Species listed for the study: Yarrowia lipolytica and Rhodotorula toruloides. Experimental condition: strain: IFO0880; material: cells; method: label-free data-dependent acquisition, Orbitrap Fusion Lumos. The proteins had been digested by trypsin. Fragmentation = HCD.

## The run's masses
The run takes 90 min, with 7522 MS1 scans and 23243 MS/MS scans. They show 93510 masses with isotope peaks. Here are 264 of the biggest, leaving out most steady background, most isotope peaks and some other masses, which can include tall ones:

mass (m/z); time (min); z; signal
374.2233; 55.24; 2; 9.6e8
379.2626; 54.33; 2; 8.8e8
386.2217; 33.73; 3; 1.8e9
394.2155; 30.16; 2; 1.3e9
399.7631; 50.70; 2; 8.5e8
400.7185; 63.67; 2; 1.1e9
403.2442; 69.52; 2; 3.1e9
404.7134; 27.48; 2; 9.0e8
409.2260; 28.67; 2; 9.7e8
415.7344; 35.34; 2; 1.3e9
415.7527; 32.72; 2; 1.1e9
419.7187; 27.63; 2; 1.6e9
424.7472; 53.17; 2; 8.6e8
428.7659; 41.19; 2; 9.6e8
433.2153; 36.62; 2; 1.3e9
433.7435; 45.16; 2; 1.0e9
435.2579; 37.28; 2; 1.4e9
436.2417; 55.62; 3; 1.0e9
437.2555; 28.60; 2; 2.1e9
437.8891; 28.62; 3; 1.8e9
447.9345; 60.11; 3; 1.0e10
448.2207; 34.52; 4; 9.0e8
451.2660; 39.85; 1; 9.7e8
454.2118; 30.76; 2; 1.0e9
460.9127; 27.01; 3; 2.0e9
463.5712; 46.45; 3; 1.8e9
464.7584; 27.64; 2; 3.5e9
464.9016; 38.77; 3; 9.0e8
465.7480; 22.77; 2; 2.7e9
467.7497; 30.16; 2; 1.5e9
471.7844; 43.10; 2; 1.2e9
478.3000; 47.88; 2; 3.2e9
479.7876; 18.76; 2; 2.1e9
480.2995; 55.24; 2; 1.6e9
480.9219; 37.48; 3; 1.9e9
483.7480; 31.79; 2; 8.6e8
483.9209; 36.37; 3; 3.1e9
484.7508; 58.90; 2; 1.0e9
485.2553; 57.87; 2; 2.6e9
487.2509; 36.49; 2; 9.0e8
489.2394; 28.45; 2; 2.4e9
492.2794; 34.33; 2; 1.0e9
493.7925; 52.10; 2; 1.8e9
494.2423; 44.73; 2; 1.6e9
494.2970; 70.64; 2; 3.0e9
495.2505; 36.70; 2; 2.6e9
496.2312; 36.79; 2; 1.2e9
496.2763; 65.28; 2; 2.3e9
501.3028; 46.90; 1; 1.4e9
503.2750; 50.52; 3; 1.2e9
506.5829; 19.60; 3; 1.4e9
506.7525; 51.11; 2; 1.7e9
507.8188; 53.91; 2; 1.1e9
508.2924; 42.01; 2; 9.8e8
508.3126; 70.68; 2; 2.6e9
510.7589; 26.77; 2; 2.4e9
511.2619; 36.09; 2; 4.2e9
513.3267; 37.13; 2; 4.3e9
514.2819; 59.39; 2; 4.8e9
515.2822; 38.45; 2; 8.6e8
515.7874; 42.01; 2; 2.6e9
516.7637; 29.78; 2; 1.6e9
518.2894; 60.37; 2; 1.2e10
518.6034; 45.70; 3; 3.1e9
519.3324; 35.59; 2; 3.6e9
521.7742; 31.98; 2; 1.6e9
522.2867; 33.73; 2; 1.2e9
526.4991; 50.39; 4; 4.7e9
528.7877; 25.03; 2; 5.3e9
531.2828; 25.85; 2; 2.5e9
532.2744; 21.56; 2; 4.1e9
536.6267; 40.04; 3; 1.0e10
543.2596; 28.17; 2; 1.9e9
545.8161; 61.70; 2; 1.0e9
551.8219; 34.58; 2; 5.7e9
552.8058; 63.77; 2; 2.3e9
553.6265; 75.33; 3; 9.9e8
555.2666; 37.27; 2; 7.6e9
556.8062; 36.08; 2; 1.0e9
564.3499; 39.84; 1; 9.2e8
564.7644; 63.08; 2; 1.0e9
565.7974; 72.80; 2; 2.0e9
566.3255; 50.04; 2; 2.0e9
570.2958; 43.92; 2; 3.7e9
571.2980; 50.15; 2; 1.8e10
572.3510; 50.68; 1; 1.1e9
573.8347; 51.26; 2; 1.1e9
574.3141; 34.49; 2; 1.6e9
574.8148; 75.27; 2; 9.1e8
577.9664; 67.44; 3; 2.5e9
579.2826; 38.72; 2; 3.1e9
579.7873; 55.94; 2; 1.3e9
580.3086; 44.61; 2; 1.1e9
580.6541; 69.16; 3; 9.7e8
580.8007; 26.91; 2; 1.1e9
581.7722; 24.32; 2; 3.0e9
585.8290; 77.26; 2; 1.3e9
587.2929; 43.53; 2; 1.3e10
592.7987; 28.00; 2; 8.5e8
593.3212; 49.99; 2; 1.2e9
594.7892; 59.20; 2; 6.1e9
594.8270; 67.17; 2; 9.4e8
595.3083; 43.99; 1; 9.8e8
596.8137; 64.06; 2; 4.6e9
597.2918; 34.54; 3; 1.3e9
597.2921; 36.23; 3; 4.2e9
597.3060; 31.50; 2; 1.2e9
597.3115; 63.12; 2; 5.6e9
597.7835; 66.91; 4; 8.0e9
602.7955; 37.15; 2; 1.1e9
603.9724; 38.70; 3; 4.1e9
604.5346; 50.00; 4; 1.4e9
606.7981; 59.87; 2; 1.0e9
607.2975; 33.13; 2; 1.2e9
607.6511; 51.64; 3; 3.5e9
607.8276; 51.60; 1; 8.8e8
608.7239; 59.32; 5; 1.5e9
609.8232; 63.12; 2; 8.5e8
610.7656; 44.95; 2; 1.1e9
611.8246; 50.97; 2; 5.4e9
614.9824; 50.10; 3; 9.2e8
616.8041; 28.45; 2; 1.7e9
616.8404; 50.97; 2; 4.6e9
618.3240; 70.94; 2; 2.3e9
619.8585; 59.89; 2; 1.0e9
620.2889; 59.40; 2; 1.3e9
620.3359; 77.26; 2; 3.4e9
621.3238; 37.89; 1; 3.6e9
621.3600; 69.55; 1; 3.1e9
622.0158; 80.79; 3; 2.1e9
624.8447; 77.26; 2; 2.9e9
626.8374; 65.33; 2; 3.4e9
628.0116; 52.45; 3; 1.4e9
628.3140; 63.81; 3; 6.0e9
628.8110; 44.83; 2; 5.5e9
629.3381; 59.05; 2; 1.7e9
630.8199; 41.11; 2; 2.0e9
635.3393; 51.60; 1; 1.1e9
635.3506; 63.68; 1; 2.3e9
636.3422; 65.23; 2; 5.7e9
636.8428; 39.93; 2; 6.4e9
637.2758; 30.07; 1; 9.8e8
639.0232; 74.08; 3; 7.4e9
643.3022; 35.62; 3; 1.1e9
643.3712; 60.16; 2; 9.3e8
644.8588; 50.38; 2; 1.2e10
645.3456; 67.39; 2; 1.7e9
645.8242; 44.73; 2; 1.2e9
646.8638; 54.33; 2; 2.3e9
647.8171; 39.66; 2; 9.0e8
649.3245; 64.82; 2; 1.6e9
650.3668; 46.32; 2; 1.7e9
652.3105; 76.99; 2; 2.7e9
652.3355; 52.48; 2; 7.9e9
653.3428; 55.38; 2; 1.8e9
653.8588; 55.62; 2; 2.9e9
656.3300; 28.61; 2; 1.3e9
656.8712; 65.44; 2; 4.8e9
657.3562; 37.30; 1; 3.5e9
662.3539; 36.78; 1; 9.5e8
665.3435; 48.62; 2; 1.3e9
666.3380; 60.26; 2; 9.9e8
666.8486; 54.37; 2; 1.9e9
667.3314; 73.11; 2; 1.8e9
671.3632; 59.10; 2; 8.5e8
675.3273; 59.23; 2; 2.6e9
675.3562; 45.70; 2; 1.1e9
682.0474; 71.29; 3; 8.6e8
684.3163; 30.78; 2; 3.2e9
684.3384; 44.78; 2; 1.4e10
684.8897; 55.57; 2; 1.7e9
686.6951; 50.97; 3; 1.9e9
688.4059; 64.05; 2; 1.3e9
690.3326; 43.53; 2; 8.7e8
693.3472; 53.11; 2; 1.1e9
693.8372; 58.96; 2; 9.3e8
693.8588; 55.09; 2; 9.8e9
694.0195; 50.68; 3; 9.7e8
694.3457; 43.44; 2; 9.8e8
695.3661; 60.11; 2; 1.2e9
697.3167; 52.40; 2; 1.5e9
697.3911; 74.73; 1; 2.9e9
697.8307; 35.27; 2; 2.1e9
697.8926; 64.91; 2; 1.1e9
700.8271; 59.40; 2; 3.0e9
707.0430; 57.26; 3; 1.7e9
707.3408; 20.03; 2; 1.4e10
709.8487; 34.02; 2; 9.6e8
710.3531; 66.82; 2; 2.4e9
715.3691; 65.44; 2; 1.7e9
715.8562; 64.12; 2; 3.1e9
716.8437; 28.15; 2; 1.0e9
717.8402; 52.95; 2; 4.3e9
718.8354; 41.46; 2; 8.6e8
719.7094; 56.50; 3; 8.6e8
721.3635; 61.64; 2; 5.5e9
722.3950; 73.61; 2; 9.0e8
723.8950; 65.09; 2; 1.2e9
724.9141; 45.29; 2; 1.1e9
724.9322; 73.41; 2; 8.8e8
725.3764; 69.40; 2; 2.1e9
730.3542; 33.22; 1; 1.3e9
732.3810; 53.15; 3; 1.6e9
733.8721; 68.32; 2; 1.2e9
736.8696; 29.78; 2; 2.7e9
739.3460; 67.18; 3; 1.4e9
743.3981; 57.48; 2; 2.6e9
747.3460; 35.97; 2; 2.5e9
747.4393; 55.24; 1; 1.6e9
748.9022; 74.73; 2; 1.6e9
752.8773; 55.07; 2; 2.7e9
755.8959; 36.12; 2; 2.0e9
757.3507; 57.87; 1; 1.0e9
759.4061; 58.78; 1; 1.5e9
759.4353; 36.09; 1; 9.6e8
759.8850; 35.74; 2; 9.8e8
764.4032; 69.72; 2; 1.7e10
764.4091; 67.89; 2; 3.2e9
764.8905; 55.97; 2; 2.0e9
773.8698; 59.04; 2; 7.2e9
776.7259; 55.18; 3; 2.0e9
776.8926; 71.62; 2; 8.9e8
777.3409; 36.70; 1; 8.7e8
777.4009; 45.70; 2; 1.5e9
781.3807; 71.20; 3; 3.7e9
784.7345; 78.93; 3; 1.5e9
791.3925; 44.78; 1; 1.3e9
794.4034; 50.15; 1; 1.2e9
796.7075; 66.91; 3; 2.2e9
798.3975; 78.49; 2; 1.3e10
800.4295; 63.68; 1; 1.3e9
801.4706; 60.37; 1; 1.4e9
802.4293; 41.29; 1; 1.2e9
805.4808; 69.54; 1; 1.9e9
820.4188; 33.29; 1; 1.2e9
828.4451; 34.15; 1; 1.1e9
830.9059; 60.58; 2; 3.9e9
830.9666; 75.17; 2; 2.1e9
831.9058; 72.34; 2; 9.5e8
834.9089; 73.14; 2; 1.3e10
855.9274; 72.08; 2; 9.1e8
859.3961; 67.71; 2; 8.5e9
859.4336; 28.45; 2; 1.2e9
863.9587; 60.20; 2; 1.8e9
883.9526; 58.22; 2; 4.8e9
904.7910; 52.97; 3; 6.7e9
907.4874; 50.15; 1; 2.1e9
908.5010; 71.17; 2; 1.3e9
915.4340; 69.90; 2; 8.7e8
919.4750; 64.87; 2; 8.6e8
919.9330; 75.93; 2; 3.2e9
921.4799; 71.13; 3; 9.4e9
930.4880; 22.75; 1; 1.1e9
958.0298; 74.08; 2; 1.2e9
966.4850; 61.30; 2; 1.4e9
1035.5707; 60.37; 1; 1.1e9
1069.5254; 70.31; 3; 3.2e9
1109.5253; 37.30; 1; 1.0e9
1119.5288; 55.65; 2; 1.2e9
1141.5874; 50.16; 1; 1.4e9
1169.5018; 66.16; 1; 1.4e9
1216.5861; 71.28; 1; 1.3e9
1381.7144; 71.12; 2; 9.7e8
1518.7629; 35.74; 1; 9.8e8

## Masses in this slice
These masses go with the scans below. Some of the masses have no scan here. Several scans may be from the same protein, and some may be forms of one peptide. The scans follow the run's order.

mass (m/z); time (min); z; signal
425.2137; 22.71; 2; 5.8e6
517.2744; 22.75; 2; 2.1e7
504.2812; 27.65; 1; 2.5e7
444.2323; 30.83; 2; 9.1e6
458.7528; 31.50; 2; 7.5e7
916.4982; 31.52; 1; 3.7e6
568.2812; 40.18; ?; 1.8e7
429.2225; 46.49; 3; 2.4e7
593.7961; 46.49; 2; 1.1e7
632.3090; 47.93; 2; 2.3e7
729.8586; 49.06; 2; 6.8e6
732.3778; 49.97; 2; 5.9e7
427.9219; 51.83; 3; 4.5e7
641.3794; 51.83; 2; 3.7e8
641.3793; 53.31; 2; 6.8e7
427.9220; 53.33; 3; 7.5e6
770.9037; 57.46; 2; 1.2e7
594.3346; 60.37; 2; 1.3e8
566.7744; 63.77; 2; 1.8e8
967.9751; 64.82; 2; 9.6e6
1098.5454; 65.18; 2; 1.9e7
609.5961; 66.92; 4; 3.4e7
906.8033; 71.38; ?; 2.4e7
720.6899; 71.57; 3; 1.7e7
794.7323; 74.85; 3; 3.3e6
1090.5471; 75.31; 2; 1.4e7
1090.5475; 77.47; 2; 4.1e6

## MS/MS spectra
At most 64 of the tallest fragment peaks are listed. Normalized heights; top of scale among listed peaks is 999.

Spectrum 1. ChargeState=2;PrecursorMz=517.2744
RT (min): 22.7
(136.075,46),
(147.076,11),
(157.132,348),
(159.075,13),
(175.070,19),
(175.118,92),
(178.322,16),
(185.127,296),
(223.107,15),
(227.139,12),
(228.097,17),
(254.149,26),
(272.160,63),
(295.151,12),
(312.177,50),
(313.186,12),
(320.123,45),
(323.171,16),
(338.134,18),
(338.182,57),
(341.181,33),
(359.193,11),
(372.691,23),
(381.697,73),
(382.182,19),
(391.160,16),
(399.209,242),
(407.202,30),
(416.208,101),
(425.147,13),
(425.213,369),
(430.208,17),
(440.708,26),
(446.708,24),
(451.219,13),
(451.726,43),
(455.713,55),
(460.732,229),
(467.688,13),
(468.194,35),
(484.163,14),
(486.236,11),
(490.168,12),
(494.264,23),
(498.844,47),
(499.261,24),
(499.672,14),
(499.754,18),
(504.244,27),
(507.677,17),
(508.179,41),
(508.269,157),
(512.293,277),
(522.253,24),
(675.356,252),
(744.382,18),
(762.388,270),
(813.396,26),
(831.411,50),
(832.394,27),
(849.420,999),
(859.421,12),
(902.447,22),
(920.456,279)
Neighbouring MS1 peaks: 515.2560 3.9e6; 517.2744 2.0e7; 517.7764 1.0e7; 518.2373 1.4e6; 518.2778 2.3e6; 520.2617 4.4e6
Assignment: LASSYISHR
Probability: 99%
Alternatives: none in contention
Assigned peaks: {"y7": 849.42, "y7²⁺": 425.21, "a2": 157.13, "b2": 185.13, "y8": 920.46, "y4": 512.29, "y6": 762.39, "y5": 675.36, "y3": 399.21, "y8²⁺": 460.73, "precursor-H2O²⁺": 508.27, "y7-H2O²⁺": 416.21, "y1": 175.12, "y6²⁺": 381.70, "b3": 272.16, "y5²⁺": 338.18, "y2": 312.18, "y7-H2O": 831.41, "imm. Y": 136.08, "SSY-H2O internal": 320.12, "y8-H2O²⁺": 451.73, "b4-H2O": 341.18, "b5-H2O": 504.24, "y7-NH3": 832.39, "b3-H2O": 254.15, "b5": 522.25, "y6-H2O²⁺": 372.69, "y8-H2O": 902.45, "SS internal": 175.07, "y3-NH3": 382.18, "y6-H2O": 744.38, "SSY internal": 338.13, "AS internal": 159.08, "SSYI internal": 451.22, "b8": 859.42, "y2-NH3": 295.15, "SS-CO internal": 147.08, "b4": 359.19}

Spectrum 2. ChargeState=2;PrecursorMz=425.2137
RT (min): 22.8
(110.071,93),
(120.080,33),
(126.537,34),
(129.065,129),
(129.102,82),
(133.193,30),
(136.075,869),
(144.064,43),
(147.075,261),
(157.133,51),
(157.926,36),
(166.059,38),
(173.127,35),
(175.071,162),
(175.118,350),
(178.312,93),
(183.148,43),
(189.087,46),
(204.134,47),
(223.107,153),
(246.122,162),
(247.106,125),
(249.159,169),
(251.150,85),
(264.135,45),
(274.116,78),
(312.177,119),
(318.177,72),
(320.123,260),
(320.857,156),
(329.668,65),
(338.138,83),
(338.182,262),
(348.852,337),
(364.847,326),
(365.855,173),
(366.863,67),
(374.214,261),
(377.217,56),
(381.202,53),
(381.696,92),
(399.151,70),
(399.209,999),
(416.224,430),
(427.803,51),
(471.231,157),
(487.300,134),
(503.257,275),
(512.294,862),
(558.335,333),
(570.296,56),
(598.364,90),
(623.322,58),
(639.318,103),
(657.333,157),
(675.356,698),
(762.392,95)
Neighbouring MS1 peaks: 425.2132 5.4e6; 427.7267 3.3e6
Compared with scan 1, the neutral mass is about 184.12 Da lighter. The two peak together, so the shorter may have broken off the longer in the ion source. Recurring here: that scan's y1, y2, y3, y4, y5, y5²⁺, y6 and y6²⁺. Moved by the same mass: scan 1's b4 to 175.07 (b2 here), b5 to 338.14 (b3 here).
Assignment: SSYISHR
Probability: 99%
Alternatives: none in contention
Assigned peaks: {"y3": 399.21, "imm. Y": 136.08, "y4": 512.29, "y5": 675.36, "y1": 175.12, "y5²⁺": 338.18, "a2": 147.08, "b3-H2O": 320.12, "b2": 175.07, "y2": 312.18, "y6": 762.39, "imm. H": 110.07, "y6²⁺": 381.70, "b3": 338.14, "y5-NH3²⁺": 329.67, "y3-H2O": 381.20}

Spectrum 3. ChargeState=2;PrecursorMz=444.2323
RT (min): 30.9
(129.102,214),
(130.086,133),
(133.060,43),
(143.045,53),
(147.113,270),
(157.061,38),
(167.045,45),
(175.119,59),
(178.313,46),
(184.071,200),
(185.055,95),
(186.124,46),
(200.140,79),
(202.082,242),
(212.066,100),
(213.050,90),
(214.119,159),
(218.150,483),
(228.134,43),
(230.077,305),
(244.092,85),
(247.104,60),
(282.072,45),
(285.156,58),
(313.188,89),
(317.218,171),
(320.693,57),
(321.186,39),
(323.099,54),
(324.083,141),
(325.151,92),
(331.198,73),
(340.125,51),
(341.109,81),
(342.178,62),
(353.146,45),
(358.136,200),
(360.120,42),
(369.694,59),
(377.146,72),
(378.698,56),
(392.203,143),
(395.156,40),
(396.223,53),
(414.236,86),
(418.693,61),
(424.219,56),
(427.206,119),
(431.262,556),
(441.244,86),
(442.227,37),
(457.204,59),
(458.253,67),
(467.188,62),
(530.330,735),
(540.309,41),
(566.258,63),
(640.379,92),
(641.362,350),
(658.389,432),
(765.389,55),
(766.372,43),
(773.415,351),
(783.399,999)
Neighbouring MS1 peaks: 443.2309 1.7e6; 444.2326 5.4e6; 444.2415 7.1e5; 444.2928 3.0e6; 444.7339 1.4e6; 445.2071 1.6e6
Assignment: NENAKPSK
Probability: 35%
Alternatives: none in contention
Assigned peaks: {"y5": 530.33, "y7": 773.42, "y1": 147.11, "y1-H2O": 129.10, "b3": 358.14, "y1-NH3": 130.09, "y3-H2O": 313.19, "b2": 244.09, "b3-NH3": 341.11, "y3": 331.20, "y7-NH3²⁺": 378.70, "b3-H2O": 340.13}

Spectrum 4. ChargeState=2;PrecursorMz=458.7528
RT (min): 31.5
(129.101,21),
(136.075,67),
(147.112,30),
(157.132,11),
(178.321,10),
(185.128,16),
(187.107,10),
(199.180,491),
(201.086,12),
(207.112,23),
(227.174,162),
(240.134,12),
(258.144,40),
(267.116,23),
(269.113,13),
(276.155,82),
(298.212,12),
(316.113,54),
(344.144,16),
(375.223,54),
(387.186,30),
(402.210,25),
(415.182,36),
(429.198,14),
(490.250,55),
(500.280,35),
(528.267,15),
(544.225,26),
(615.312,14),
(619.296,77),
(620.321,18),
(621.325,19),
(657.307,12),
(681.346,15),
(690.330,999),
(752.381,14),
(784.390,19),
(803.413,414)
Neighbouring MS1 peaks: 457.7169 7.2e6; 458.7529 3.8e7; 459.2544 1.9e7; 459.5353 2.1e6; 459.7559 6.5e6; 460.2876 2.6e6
Assignment: ILAEDVEK
Probability: 99%
Alternatives: none in contention
Assigned peaks: {"y6": 690.33, "a2": 199.18, "y7": 803.41, "b2": 227.17, "y2": 276.16, "y5": 619.30, "y4": 490.25, "AED internal": 316.11, "y3": 375.22, "y2-H2O": 258.14, "AEDV internal": 415.18, "y1": 147.11, "y7²⁺": 402.21, "y1-H2O": 129.10, "LA internal": 185.13, "EDV internal": 344.14, "LAED internal": 429.20, "b7-H2O": 752.38, "b3": 298.21, "AE internal": 201.09, "LA-CO internal": 157.13}

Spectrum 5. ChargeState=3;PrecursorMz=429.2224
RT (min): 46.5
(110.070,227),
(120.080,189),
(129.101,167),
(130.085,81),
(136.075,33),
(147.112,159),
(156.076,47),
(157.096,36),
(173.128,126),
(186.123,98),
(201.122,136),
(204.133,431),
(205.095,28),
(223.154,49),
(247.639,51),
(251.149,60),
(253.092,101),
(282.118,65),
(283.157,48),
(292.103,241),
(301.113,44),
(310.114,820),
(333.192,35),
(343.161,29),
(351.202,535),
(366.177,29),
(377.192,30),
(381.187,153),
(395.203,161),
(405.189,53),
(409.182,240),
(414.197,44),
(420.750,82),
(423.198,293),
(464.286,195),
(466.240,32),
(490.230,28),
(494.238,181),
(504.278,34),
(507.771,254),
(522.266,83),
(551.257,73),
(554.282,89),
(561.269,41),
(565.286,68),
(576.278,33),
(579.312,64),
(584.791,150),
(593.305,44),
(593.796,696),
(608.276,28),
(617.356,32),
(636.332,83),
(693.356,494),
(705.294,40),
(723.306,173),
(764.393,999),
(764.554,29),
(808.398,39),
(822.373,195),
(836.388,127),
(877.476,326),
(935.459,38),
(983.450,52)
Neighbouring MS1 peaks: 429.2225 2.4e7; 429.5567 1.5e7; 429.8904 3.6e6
Assignment: VGDHIAGGDIFGK
Probability: 99%
Alternatives: none in contention
Assigned peaks: {"y8": 764.39, "GDH internal": 310.11, "y12²⁺": 593.80, "y3": 351.20, "y7": 693.36, "y2": 204.13, "y9": 877.48, "GDHI internal": 423.20, "y10²⁺": 507.77, "b4": 409.18, "imm. H": 110.07, "b9": 822.37, "y4": 464.29, "imm. F": 120.08, "a2": 129.10, "y1": 147.11, "a4": 381.19, "y12-H2O²⁺": 584.79, "DH internal": 253.09, "y2-H2O": 186.12, "b5": 522.27, "y6": 636.33, "y1-NH3": 130.09, "y11²⁺": 565.29, "y5": 579.31, "HI internal": 251.15, "HI-CO internal": 223.15, "b6": 593.31, "AGGD internal": 301.11, "b12-H2O²⁺": 561.27, "b10": 935.46, "b2": 157.10, "y3-H2O": 333.19, "y11³⁺": 377.19, "DHI internal": 366.18, "GGDI internal": 343.16, "b4²⁺": 205.10}

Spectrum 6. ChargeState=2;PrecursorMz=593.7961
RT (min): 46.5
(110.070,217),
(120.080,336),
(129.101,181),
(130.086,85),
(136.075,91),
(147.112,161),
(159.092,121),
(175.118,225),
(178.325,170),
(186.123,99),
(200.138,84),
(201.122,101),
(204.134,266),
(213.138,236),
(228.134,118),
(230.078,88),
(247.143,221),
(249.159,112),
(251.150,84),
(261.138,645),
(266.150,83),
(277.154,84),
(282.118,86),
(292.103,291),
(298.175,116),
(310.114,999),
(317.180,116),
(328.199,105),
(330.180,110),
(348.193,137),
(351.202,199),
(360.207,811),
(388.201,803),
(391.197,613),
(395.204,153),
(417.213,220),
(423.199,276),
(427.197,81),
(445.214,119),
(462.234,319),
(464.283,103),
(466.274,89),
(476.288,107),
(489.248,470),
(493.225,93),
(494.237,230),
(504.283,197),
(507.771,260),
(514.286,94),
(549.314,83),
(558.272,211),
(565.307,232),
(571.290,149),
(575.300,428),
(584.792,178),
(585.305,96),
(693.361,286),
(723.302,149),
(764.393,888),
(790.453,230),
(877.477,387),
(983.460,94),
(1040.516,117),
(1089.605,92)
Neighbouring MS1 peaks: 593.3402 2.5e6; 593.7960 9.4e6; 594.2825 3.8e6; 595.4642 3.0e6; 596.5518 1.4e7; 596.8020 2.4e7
Against scan 5, this peptide measures about 99.07 Da lighter. The two peak together, so the shorter may have broken off the longer in the ion source. Recurring here: scan 5's y1, y2, y3, y4, y7, y8, y9 and y10²⁺. Shifted by that mass: scan 5's b4 to 310.11 (b3 here), b5 to 423.20 (b4 here), b6 to 494.24 (b5 here), b9 to 723.30 (b8 here).
Assignment: GDHIAGGDIFGK
Probability: 99%
Alternatives: none in contention
Assigned peaks: {"b3": 310.11, "y8": 764.39, "y9": 877.48, "imm. F": 120.08, "b3-H2O": 292.10, "y7": 693.36, "b4": 423.20, "y2": 204.13, "y10²⁺": 507.77, "b5": 494.24, "imm. H": 110.07, "y3": 351.20, "y1-H2O": 129.10, "precursor-H2O²⁺": 584.79, "y1": 147.11, "a4": 395.20, "b8": 723.30, "y4": 464.28, "y2-H2O": 186.12, "b10": 983.46, "GGD internal": 230.08, "a3": 282.12, "y1-NH3": 130.09}

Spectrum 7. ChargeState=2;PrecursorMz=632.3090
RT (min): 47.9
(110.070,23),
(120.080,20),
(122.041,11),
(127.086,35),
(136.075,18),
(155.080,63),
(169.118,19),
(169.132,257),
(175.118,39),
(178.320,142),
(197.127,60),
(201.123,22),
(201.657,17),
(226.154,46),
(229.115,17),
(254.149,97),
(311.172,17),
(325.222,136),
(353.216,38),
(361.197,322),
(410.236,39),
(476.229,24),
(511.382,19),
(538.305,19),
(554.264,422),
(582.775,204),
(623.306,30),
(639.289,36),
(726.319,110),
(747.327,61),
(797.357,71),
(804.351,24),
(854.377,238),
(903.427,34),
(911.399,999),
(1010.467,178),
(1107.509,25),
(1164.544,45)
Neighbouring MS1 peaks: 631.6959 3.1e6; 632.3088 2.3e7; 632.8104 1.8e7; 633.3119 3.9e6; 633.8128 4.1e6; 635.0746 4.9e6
Assignment: VGPVGGASYDWR
Probability: 99%
Alternatives: none in contention
Assigned peaks: {"y8": 911.40, "y10²⁺": 554.26, "y2": 361.20, "PV-CO internal": 169.13, "y7": 854.38, "y11²⁺": 582.78, "y9": 1010.47, "a4": 325.22, "y5": 726.32, "b3": 254.15, "y6": 797.36, "GP internal": 155.08, "PV internal": 197.13, "a3": 226.15, "y11": 1164.54, "b5": 410.24, "y1": 175.12, "b4": 353.22, "y4": 639.29, "GP-CO internal": 127.09, "b10": 903.43, "precursor-H2O²⁺": 623.31, "y10": 1107.51, "y3": 476.23, "b7": 538.31, "imm. Y": 136.08, "GPVG internal": 311.17}

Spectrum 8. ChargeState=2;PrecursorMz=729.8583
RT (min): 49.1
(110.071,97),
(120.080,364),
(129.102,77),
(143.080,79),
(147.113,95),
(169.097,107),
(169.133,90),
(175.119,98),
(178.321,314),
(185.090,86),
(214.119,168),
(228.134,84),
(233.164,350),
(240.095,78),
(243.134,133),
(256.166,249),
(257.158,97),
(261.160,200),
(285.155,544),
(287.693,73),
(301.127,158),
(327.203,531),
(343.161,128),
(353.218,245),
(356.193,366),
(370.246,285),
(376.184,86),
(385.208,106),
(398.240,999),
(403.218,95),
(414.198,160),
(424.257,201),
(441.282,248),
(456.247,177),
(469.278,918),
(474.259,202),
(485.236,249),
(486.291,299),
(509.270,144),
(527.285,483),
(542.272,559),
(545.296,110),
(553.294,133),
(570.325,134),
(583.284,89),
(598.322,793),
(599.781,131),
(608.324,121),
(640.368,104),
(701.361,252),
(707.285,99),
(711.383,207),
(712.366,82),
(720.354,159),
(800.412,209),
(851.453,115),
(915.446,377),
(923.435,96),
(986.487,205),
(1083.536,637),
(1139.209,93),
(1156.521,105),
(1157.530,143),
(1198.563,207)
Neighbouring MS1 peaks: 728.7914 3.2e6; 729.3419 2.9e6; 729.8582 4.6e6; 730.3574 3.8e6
Assignment: FLDPADGQEPIEK
Probability: 99%
Alternatives: none in contention
Assigned peaks: {"y10": 1083.54, "y10²⁺": 542.27, "y8": 915.45, "imm. F": 120.08, "a2": 233.16, "y4": 486.29, "y9-NH3²⁺": 485.24, "y7": 800.41, "y11": 1198.56, "y9": 986.49, "b2": 261.16, "y11²⁺": 599.78, "y1": 147.11, "b3": 376.18, "y1-H2O": 129.10}

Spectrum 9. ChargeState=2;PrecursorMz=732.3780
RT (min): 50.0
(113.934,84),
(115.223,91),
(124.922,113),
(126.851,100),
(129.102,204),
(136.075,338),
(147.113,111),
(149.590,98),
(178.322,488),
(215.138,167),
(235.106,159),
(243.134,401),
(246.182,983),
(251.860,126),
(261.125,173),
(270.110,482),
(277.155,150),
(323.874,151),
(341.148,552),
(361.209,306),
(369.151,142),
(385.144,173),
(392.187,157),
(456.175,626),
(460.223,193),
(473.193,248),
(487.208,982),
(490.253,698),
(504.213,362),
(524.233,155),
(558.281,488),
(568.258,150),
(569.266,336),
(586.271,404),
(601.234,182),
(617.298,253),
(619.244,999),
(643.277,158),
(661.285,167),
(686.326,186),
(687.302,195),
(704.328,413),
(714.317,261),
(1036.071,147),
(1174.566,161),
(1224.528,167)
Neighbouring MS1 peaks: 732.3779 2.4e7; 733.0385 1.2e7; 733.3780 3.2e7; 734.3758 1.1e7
Assignment: unidentified

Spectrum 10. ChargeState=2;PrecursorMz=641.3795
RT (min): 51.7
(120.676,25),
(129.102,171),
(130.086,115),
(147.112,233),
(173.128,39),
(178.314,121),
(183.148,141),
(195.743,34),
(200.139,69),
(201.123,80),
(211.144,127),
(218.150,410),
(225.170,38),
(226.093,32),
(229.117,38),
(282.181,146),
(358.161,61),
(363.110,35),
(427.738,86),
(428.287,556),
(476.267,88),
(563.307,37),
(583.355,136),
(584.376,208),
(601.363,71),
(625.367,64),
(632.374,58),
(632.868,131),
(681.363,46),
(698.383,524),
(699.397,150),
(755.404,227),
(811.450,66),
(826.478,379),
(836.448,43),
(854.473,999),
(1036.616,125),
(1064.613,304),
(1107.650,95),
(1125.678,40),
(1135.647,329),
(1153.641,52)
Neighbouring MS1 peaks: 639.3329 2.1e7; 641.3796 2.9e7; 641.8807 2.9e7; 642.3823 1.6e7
Assignment: RLALEN(+0.98)GVPLAK
Probability: 99%
Alternatives: none in contention
Assigned peaks: {"b8": 854.47, "y4": 428.29, "b6": 698.38, "y2": 218.15, "a8": 826.48, "b11": 1135.65, "b10": 1064.61, "y1": 147.11, "b7": 755.40, "y6": 584.38, "y1-H2O": 129.10, "y7": 699.40, "PLA internal": 282.18, "PL-CO internal": 183.15, "b5": 583.36, "precursor-NH3²⁺": 632.87, "PL internal": 211.14, "a10": 1036.62, "y1-NH3": 130.09, "y11-H2O": 1107.65, "b9²⁺": 476.27, "b8²⁺": 427.74, "y2-NH3": 201.12, "y2-H2O": 200.14, "LEN(+0.98) internal": 358.16, "precursor-H2O²⁺": 632.37, "b6-NH3": 681.36}

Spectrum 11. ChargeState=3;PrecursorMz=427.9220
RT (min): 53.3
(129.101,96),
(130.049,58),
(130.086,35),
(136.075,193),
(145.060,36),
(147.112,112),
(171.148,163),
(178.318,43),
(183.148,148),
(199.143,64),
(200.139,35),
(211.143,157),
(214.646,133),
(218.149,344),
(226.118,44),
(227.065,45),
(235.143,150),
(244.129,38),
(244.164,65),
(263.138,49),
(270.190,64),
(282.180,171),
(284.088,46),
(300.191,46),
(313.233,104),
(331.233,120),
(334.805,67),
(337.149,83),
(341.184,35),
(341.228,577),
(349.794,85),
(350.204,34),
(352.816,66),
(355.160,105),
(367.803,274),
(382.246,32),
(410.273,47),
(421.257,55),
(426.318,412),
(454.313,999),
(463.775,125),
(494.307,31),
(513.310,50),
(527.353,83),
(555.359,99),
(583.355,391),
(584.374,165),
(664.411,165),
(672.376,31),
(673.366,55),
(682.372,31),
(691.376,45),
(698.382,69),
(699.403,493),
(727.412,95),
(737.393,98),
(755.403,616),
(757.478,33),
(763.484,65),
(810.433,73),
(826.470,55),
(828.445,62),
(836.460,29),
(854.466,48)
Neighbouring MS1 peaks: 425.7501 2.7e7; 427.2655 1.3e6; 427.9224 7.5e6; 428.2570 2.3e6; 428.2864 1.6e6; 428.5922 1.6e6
The same neutral mass as scan 10, at another charge, but 2 min later. Shared peaks include scan 10's b5, b6, b7, b8, y1, y2, y6 and y7.
Assignment: RLALEN(+0.98)GVPLAK
Probability: 99%
Alternatives: none in contention
Assigned peaks: {"b4": 454.31, "b7": 755.40, "b3": 341.23, "y7": 699.40, "a4": 426.32, "b5": 583.36, "y2": 218.15, "PLA internal": 282.18, "y6": 584.37, "PL internal": 211.14, "PL-CO internal": 183.15, "y4²⁺": 214.65, "y3": 331.23, "y1": 147.11, "a3": 313.23, "a5": 555.36, "b7-H2O": 737.39, "y1-H2O": 129.10, "a7": 727.41, "y5": 527.35, "y8-H2O": 810.43, "b6": 698.38, "b2": 270.19, "y8": 828.45, "a8": 826.47, "b8": 854.47, "y4-H2O": 410.27, "b6-NH3²⁺": 341.18, "y1-NH3": 130.09, "y2-H2O": 200.14, "y7²⁺": 350.20, "y7-NH3": 682.37, "b8-H2O": 836.46}

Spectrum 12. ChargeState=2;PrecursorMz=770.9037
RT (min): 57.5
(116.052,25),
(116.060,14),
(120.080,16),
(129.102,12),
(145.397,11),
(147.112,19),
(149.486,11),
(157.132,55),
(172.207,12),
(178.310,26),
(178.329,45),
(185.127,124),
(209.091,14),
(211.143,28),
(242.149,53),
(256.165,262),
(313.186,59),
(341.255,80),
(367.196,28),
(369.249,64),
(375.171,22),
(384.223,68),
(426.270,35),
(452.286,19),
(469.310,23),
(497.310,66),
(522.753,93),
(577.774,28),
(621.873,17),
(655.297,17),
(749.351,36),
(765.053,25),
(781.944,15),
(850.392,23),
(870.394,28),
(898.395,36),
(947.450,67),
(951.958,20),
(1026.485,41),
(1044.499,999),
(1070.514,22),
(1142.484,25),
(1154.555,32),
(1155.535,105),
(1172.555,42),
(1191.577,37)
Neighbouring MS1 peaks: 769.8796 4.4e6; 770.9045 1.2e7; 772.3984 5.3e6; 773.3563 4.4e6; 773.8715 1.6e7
Assignment: LAALQPPTTEEGWK
Probability: 99%
Alternatives: none in contention
Assigned peaks: {"y9": 1044.50, "b3": 256.17, "b2": 185.13, "y10-NH3": 1155.54, "y9²⁺": 522.75, "a4": 341.26, "AALQ internal": 384.22, "y8": 947.45, "b5": 497.31, "b4": 369.25, "ALQ internal": 313.19, "a2": 157.13, "LQ internal": 242.15, "y10": 1172.56, "y9-H2O": 1026.49, "b12-NH3": 1191.58, "y6": 749.35, "y10-H2O": 1154.56, "y10-H2O²⁺": 577.77, "y7": 850.39, "a5": 469.31, "y1": 147.11, "PPTTEE internal": 655.30, "y1-H2O": 129.10}

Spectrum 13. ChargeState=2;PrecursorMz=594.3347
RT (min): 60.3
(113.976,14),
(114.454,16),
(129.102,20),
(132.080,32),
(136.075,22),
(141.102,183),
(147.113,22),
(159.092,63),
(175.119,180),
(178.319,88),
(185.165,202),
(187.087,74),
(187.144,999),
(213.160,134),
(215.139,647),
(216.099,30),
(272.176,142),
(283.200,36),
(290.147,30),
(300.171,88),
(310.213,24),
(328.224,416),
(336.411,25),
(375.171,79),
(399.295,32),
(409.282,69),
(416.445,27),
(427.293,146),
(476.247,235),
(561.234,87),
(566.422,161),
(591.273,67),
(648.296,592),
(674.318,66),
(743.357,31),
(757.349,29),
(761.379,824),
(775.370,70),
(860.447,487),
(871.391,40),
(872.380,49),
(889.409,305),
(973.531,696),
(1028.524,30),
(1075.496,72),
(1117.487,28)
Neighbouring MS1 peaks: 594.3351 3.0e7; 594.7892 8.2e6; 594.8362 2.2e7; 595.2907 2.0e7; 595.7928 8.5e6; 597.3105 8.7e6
Assignment: TILVLGDSVDR
Probability: 99%
Alternatives: none in contention
Assigned peaks: {"a2": 187.14, "y7": 761.38, "y9": 973.53, "b2": 215.14, "y6": 648.30, "y8": 860.45, "b3": 328.22, "y4": 476.25, "LV-CO internal": 185.17, "y1": 175.12, "b4": 427.29, "LV internal": 213.16, "b4-H2O": 409.28, "y5": 591.27, "a4": 399.30, "y2": 290.15, "b3-H2O": 310.21}
Likely also present: IWNTIGEC(+125.05)K, charge 2, m/z 594.79; its peaks: y1 147.11, b2 300.17, y2 375.17, y4 561.23, y5 674.32, y6 775.37, y7 889.41

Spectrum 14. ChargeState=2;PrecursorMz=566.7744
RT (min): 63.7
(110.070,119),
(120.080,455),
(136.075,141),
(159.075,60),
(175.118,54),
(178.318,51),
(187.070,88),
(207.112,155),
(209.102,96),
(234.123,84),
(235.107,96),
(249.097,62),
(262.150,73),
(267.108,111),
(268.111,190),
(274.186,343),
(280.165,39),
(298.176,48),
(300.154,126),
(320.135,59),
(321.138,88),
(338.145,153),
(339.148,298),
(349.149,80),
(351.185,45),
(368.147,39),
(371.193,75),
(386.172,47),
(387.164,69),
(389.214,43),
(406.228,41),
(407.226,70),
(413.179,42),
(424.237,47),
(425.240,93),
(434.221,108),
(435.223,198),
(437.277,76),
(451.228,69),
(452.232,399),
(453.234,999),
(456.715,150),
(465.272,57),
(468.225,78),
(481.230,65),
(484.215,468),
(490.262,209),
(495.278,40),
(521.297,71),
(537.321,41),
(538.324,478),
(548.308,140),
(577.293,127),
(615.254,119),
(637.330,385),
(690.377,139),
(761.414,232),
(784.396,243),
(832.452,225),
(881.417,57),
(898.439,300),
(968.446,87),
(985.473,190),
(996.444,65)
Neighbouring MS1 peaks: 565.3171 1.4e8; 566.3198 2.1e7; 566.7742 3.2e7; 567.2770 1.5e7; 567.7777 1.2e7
Assignment: FSNFFTDVR
Probability: 99%
Alternatives: none in contention
Assigned peaks: {"imm. F": 120.08, "y5": 637.33, "y2": 274.19, "y7": 898.44, "y6": 784.40, "y4": 490.26, "y8": 985.47, "a2": 207.11, "b2": 235.11, "y8-NH3": 968.45, "b3": 349.15, "y7-NH3": 881.42, "y1": 175.12, "y3": 389.21}

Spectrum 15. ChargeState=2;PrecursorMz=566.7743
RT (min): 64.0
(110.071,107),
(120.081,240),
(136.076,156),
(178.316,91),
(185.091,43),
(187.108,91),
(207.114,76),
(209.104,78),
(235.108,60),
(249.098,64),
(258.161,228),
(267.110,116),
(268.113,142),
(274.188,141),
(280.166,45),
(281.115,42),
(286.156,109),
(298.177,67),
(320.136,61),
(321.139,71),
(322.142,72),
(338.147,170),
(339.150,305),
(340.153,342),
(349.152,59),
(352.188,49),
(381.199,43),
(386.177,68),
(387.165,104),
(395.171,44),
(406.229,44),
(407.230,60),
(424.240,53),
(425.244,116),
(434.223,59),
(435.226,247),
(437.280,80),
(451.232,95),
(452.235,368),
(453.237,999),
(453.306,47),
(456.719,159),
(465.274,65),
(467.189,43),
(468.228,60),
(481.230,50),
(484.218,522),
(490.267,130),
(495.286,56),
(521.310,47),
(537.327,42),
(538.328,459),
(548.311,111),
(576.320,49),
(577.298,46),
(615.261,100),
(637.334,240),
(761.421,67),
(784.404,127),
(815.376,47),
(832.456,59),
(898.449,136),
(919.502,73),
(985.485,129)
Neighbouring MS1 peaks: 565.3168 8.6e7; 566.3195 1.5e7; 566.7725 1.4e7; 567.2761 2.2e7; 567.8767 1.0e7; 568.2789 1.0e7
The same precursor as scan 14 and at about the same time. Shared peaks include that scan's b2, b3, y2, y4, y5, y6, y7 and y8.
Assignment: FSNFFTDVR
Probability: 99%
Alternatives: none in contention
Assigned peaks: {"y5": 637.33, "imm. F": 120.08, "y2": 274.19, "y7": 898.45, "y4": 490.27, "y8": 985.49, "y6": 784.40, "a2": 207.11, "b2": 235.11, "b3": 349.15}

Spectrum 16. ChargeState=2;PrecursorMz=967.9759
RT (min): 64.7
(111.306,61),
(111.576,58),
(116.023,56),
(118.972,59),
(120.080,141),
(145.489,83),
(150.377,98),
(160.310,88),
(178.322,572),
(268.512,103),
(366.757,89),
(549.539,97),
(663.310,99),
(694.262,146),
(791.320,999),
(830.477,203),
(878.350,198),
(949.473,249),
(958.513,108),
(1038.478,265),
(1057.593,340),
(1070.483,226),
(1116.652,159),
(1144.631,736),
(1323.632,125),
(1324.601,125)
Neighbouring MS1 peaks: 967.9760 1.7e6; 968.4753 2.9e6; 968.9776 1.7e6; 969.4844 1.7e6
Assignment: RTGSTTIIGAVSPPGGDFSD
Probability: 90%
Alternatives: none in contention
Assigned peaks: {"y8": 791.32, "b12": 1144.63, "b11": 1057.59, "b8": 830.48, "y9": 878.35, "y7": 694.26, "imm. F": 120.08, "b10": 958.51}

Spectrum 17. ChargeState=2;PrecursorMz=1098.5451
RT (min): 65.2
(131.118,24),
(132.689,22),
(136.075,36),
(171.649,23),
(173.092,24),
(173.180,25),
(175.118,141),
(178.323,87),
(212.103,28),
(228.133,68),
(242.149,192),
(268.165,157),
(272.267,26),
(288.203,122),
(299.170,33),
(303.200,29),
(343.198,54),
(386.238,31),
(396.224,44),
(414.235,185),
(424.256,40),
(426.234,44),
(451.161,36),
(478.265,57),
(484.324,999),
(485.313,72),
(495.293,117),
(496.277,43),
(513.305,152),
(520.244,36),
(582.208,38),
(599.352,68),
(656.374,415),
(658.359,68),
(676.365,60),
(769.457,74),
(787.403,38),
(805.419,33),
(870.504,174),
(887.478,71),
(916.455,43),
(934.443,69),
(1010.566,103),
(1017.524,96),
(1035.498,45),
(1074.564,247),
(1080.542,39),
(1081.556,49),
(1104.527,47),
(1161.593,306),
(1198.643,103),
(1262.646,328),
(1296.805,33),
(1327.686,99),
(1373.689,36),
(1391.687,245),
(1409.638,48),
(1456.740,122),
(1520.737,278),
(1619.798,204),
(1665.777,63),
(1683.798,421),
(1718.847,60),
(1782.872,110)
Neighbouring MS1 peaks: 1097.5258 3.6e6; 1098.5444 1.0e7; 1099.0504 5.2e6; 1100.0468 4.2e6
Assignment: ATIQVYEETSGM(+15.99)TIGDPVLR
Probability: 99%
Alternatives: none in contention
Assigned peaks: {"y4": 484.32, "y15": 1683.80, "y6": 656.37, "y12": 1262.65, "y11": 1161.59, "y14": 1520.74, "y10": 1074.56, "y13": 1391.69, "y15-CH4SO": 1619.80, "IQ internal": 242.15, "b4": 414.24, "y8": 870.50, "b3-H2O": 268.17, "b5": 513.31, "y1": 175.12, "y2": 288.20, "b5-H2O": 495.29, "y16": 1782.87, "y12-CH4SO": 1198.64, "y10-CH4SO": 1010.57, "y13-CH4SO": 1327.69, "y7": 769.46, "b8": 934.44, "y5": 599.35, "QV internal": 228.13, "b6-H2O": 658.36, "y15-H2O": 1665.78, "b6": 676.37, "TIQ internal": 343.20, "b13-H2O": 1409.64, "b10-H2O": 1104.53, "b9": 1035.50, "b4-H2O": 396.22, "b8-H2O": 916.46, "b5-NH3": 496.28, "b7-H2O": 787.40, "QVYE internal": 520.24, "imm. Y": 136.08, "y13-H2O": 1373.69, "b7": 805.42, "a4": 386.24, "b2": 173.09}

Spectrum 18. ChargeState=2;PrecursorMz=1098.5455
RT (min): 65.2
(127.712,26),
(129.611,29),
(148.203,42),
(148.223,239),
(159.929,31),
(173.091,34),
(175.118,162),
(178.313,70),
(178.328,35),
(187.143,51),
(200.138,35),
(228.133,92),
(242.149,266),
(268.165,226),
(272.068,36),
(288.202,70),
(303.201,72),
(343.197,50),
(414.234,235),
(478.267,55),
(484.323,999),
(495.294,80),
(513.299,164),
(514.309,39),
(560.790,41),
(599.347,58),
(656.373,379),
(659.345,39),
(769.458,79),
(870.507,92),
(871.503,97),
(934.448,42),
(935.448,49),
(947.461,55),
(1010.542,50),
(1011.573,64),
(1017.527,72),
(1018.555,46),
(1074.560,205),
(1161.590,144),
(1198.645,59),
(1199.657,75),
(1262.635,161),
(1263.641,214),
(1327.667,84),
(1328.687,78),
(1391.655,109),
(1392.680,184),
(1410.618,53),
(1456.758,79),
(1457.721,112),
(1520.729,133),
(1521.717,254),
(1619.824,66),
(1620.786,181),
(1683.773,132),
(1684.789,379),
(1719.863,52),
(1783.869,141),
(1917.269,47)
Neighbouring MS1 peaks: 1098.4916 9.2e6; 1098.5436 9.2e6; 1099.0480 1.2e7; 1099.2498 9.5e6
The same precursor as scan 17 and at about the same time. Recurring here: scan 17's y6, y7, y8, y10, y11, y12, y14 and y15.
Assignment: ATIQVYEETSGM(+15.99)TIGDPVLR
Probability: 99%
Alternatives: none in contention
Assigned peaks: {"y4": 484.32, "y6": 656.37, "IQ internal": 242.15, "b4": 414.23, "b3-H2O": 268.17, "y12+i": 1263.64, "y10": 1074.56, "b5": 513.30, "y1": 175.12, "y12": 1262.64, "y11": 1161.59, "y14": 1520.73, "y15": 1683.77, "y8+i": 871.50, "y8": 870.51, "QV internal": 228.13, "b5-H2O": 495.29, "y7": 769.46, "y12-CH4SO+i": 1199.66, "y9": 1017.53, "y2": 288.20, "y12-CH4SO": 1198.65, "y5": 599.35, "y17-NH3²⁺": 947.46, "b13-NH3": 1410.62, "TIQ internal": 343.20, "b8+i": 935.45, "b8": 934.45, "b6-NH3": 659.35, "QV-CO internal": 200.14, "b2": 173.09}

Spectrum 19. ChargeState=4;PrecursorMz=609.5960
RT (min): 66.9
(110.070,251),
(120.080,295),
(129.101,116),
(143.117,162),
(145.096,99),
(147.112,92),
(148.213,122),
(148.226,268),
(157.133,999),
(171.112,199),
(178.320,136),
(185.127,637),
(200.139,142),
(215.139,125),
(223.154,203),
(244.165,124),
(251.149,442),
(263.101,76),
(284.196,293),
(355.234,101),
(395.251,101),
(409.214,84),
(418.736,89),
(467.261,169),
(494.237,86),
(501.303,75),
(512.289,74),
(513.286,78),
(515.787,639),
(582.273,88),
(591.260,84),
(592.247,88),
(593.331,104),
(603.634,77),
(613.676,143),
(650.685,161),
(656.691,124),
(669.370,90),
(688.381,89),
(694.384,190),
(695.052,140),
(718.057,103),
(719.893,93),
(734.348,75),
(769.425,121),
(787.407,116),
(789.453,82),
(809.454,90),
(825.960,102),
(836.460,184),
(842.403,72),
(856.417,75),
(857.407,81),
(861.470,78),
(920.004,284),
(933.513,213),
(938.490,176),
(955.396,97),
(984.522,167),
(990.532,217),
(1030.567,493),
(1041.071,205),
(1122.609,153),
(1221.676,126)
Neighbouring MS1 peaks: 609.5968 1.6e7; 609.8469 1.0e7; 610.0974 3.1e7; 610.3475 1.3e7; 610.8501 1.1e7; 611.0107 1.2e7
Assignment: AIVALESTLVTHGLPPPHSASLPK
Probability: 99%
Alternatives: none in contention
Assigned peaks: {"a2": 157.13, "y10²⁺": 515.79, "b2": 185.13, "y10": 1030.57, "b3": 284.20, "y18²⁺": 920.00, "imm. H": 110.07, "y9": 933.51, "y20²⁺": 1041.07, "VA internal": 171.11, "y20³⁺": 694.38, "y8": 836.46, "y9²⁺": 467.26, "y19²⁺": 984.52, "VA-CO internal": 143.12, "y18³⁺": 613.68, "TL internal": 215.14, "y2": 244.17, "y19³⁺": 656.69, "y15²⁺": 769.43, "y1-H2O": 129.10, "y21³⁺": 718.06, "y16²⁺": 825.96, "b4": 355.23, "y14²⁺": 719.89, "y1": 147.11, "y13²⁺": 669.37, "y8²⁺": 418.74, "y15³⁺": 513.29}

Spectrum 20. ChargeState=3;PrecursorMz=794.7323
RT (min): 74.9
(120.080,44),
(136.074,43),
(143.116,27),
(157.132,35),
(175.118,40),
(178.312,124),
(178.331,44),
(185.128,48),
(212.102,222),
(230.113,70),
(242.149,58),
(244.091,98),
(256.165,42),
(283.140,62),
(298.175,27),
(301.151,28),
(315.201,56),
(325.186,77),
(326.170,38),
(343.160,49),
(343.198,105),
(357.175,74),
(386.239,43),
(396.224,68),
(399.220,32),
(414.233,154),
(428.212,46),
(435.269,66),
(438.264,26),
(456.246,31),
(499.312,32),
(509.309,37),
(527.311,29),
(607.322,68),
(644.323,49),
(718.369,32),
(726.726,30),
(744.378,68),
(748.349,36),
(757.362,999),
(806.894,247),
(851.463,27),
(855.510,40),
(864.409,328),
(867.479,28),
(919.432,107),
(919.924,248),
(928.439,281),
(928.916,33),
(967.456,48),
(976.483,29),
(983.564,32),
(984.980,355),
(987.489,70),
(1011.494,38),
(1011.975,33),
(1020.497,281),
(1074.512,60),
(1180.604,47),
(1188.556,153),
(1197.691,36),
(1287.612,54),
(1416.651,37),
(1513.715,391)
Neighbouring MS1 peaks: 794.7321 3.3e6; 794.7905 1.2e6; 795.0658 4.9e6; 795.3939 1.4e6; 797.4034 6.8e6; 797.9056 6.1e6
Assignment: ASALALQDVPEVNSGWHGDFIR
Probability: 99%
Alternatives: none in contention
Assigned peaks: {"y13²⁺": 757.36, "y13": 1513.72, "y17²⁺": 984.98, "y15²⁺": 864.41, "y16²⁺": 928.44, "y18²⁺": 1020.50, "y16-NH3²⁺": 919.92, "y14²⁺": 806.89, "b3-H2O": 212.10, "b5": 414.23, "y10": 1188.56, "y16-H2O²⁺": 919.43, "b4": 343.20, "QD internal": 244.09, "b4-H2O": 325.19, "LQD internal": 357.18, "y8": 987.49, "b3": 230.11, "y5": 607.32, "y6": 744.38, "b5-H2O": 396.22, "y3": 435.27, "VNS-H2O internal": 283.14, "y9": 1074.51, "LQ internal": 242.15, "a4": 315.20, "y11": 1287.61, "y11²⁺": 644.32, "QDV internal": 343.16, "AL internal": 185.13, "ALQD internal": 428.21, "imm. F": 120.08, "a5": 386.24, "ALA internal": 256.17, "y1": 175.12, "y18-H2O²⁺": 1011.49, "VPE internal": 326.17, "y12": 1416.65, "b6-H2O": 509.31, "y13-H2O²⁺": 748.35, "AL-CO internal": 157.13, "y18-NH3²⁺": 1011.98, "LQDV internal": 456.25, "y17-NH3²⁺": 976.48, "b6": 527.31, "VNS internal": 301.15, "b9-H2O": 851.46}

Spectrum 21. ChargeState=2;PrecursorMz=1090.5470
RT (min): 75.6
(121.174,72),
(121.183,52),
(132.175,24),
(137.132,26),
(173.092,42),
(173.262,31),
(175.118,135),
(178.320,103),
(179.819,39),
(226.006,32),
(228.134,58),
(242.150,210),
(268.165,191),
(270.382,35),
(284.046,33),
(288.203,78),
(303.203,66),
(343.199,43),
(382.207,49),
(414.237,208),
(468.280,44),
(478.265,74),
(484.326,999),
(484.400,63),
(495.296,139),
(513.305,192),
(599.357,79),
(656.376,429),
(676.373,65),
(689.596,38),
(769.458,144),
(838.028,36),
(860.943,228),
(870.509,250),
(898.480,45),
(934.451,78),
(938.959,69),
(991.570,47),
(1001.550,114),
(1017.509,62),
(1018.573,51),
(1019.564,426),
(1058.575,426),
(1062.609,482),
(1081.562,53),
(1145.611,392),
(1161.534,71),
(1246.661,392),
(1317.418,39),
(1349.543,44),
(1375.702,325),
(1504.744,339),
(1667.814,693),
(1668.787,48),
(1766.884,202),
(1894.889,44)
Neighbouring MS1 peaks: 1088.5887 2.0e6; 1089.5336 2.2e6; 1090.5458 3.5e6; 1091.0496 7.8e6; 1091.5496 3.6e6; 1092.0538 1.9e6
Compared with scan 17, this peptide measures about 16.00 Da lighter. Recurring here: that scan's b8, y1, y2, y4, y5, y6, y7 and y8. Shifted by that mass: scan 17's y10 to 1058.58, y11 to 1145.61, y12 to 1246.66, y13 to 1375.70, y14 to 1504.74.
Assignment: ATIQVYEETSGMTIGDPVLR
Probability: 99%
Alternatives: none in contention
Assigned peaks: {"y4": 484.33, "y15": 1667.81, "y6": 656.38, "y10": 1058.58, "y11": 1145.61, "y12": 1246.66, "y14": 1504.74, "y13": 1375.70, "y8": 870.51, "IQ internal": 242.15, "b4": 414.24, "y16": 1766.88, "b5": 513.31, "b3-H2O": 268.17, "y7": 769.46, "b5-H2O": 495.30, "y1": 175.12, "y9": 1001.55, "y5": 599.36, "b8": 934.45, "y2": 288.20, "b11-H2O": 1161.53, "y17-H2O²⁺": 938.96, "b6": 676.37, "b9-H2O": 1017.51, "QV internal": 228.13, "precursor-H2O²⁺": 1081.56, "y17": 1894.89, "TIQ internal": 343.20, "b2": 173.09}

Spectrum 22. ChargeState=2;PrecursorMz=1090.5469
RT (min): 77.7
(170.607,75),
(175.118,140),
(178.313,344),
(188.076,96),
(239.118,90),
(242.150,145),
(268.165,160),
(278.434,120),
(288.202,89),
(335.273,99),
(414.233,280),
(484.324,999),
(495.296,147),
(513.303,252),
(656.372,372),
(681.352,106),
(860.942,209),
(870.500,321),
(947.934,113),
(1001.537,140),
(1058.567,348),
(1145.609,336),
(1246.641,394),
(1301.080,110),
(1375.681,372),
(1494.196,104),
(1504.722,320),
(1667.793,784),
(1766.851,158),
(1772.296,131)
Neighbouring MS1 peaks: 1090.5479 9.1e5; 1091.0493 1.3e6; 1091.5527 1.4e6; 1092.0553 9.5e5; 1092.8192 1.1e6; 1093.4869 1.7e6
The same precursor as scan 21, but 2 min later. Recurring here: scan 21's y9, y10, y11, y12, y13, y14, y15 and y16.
Assignment: ATIQVYEETSGMTIGDPVLR
Probability: 99%
Alternatives: none in contention
Assigned peaks: {"y4": 484.32, "y15": 1667.79, "y12": 1246.64, "y13": 1375.68, "y6": 656.37, "y10": 1058.57, "y11": 1145.61, "y8": 870.50, "y14": 1504.72, "b4": 414.23, "b5": 513.30, "b3-H2O": 268.17, "y16": 1766.85, "b5-H2O": 495.30, "IQ internal": 242.15, "y9": 1001.54, "y1": 175.12, "y2": 288.20}

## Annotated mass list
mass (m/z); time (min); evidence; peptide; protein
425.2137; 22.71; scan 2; SSYISHR; Proteophosphoglycan ppg4 (A0A0K3C6G3)
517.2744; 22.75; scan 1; LASSYISHR; Proteophosphoglycan ppg4 (A0A0K3C6G3)
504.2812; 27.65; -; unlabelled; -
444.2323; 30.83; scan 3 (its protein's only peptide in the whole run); NENAKPSK (only a guess); CBM21 domain-containing protein (A0A1D8N781), if the peptide is right (rests on one peptide)
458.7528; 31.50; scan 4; ILAEDVEK; Acetyltransferase component of pyruvate dehydrogenase complex (A0A061B0V2)
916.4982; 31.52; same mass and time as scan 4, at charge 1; ILAEDVEK; Acetyltransferase component of pyruvate dehydrogenase complex (A0A061B0V2)
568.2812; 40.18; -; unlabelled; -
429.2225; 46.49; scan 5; VGDHIAGGDIFGK; V-type proton ATPase catalytic subunit A (A0A0K3CE16)
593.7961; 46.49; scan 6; GDHIAGGDIFGK; V-type proton ATPase catalytic subunit A (A0A0K3CE16)
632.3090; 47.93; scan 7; VGPVGGASYDWR; Salivary gland secretion 1 (A0A0K3CLX0)
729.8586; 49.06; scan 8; FLDPADGQEPIEK; V-type proton ATPase catalytic subunit A (A0A0K3CE16)
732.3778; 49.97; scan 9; unlabelled; -
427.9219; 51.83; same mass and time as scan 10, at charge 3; RLALEN(+0.98)GVPLAK; Acetyltransferase component of pyruvate dehydrogenase complex (A0A061B0V2)
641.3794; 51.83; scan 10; RLALEN(+0.98)GVPLAK; Acetyltransferase component of pyruvate dehydrogenase complex (A0A061B0V2)
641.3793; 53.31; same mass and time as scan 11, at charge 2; RLALEN(+0.98)GVPLAK; Acetyltransferase component of pyruvate dehydrogenase complex (A0A061B0V2)
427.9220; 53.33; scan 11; RLALEN(+0.98)GVPLAK; Acetyltransferase component of pyruvate dehydrogenase complex (A0A061B0V2)
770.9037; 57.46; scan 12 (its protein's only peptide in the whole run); LAALQPPTTEEGWK; Uncharacterized protein (A0A0K3CEN9) (rests on one peptide)
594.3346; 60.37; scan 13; TILVLGDSVDR; Salivary gland secretion 1 (A0A0K3CLX0)
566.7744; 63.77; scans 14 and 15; FSNFFTDVR; Salivary gland secretion 1 (A0A0K3CLX0)
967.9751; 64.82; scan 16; RTGSTTIIGAVSPPGGDFSD; V-type proton ATPase catalytic subunit A (A0A0K3CE16)
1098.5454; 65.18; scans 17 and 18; ATIQVYEETSGM(+15.99)TIGDPVLR; V-type proton ATPase catalytic subunit A (A0A0K3CE16)
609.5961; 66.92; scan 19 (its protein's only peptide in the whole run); AIVALESTLVTHGLPPPHSASLPK; BY PROTMAP: gi|342321307|gb|EGU13241.1| Indigoidine synthase A-like protein [Rhodotorula glutinis ATCC 204091] (A0A0K3CKA7) (rests on one peptide)
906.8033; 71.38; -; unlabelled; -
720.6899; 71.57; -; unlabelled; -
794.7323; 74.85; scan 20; ASALALQDVPEVNSGWHGDFIR; Acetyltransferase component of pyruvate dehydrogenase complex (A0A061B0V2)
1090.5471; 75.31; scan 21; ATIQVYEETSGMTIGDPVLR; V-type proton ATPase catalytic subunit A (A0A0K3CE16)
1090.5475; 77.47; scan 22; ATIQVYEETSGMTIGDPVLR; V-type proton ATPase catalytic subunit A (A0A0K3CE16)

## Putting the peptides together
- Scans 1 and 2: 2 peptides of Proteophosphoglycan ppg4 (FGENESH: predicted gene_1.304, A0A0K3C6G3). These scans cover residues 604-612 of its 682 residues.
- Scans 4, 10, 11 and 20: 3 peptides of Acetyltransferase component of pyruvate dehydrogenase complex (RHTO0S_08e01816g, A0A061B0V2). These scans cover residues 280-291, 301-308 and 413-434 of its 578 residues.
- Scans 5, 6, 8, 16, 17, 18, 21 and 22: 5 peptides of V-type proton ATPase catalytic subunit A (FGENESH: predicted gene_7.230, A0A0K3CE16). These scans cover residues 67-86, 147-159, 405-424 and 601-613 of its 631 residues.
- Scans 7, 13, 14 and 15: 3 peptides of Salivary gland secretion 1 (FGENESH: predicted gene_10.133, A0A0K3CLX0). These scans cover residues 97-107, 268-279 and 292-300 of its 401 residues.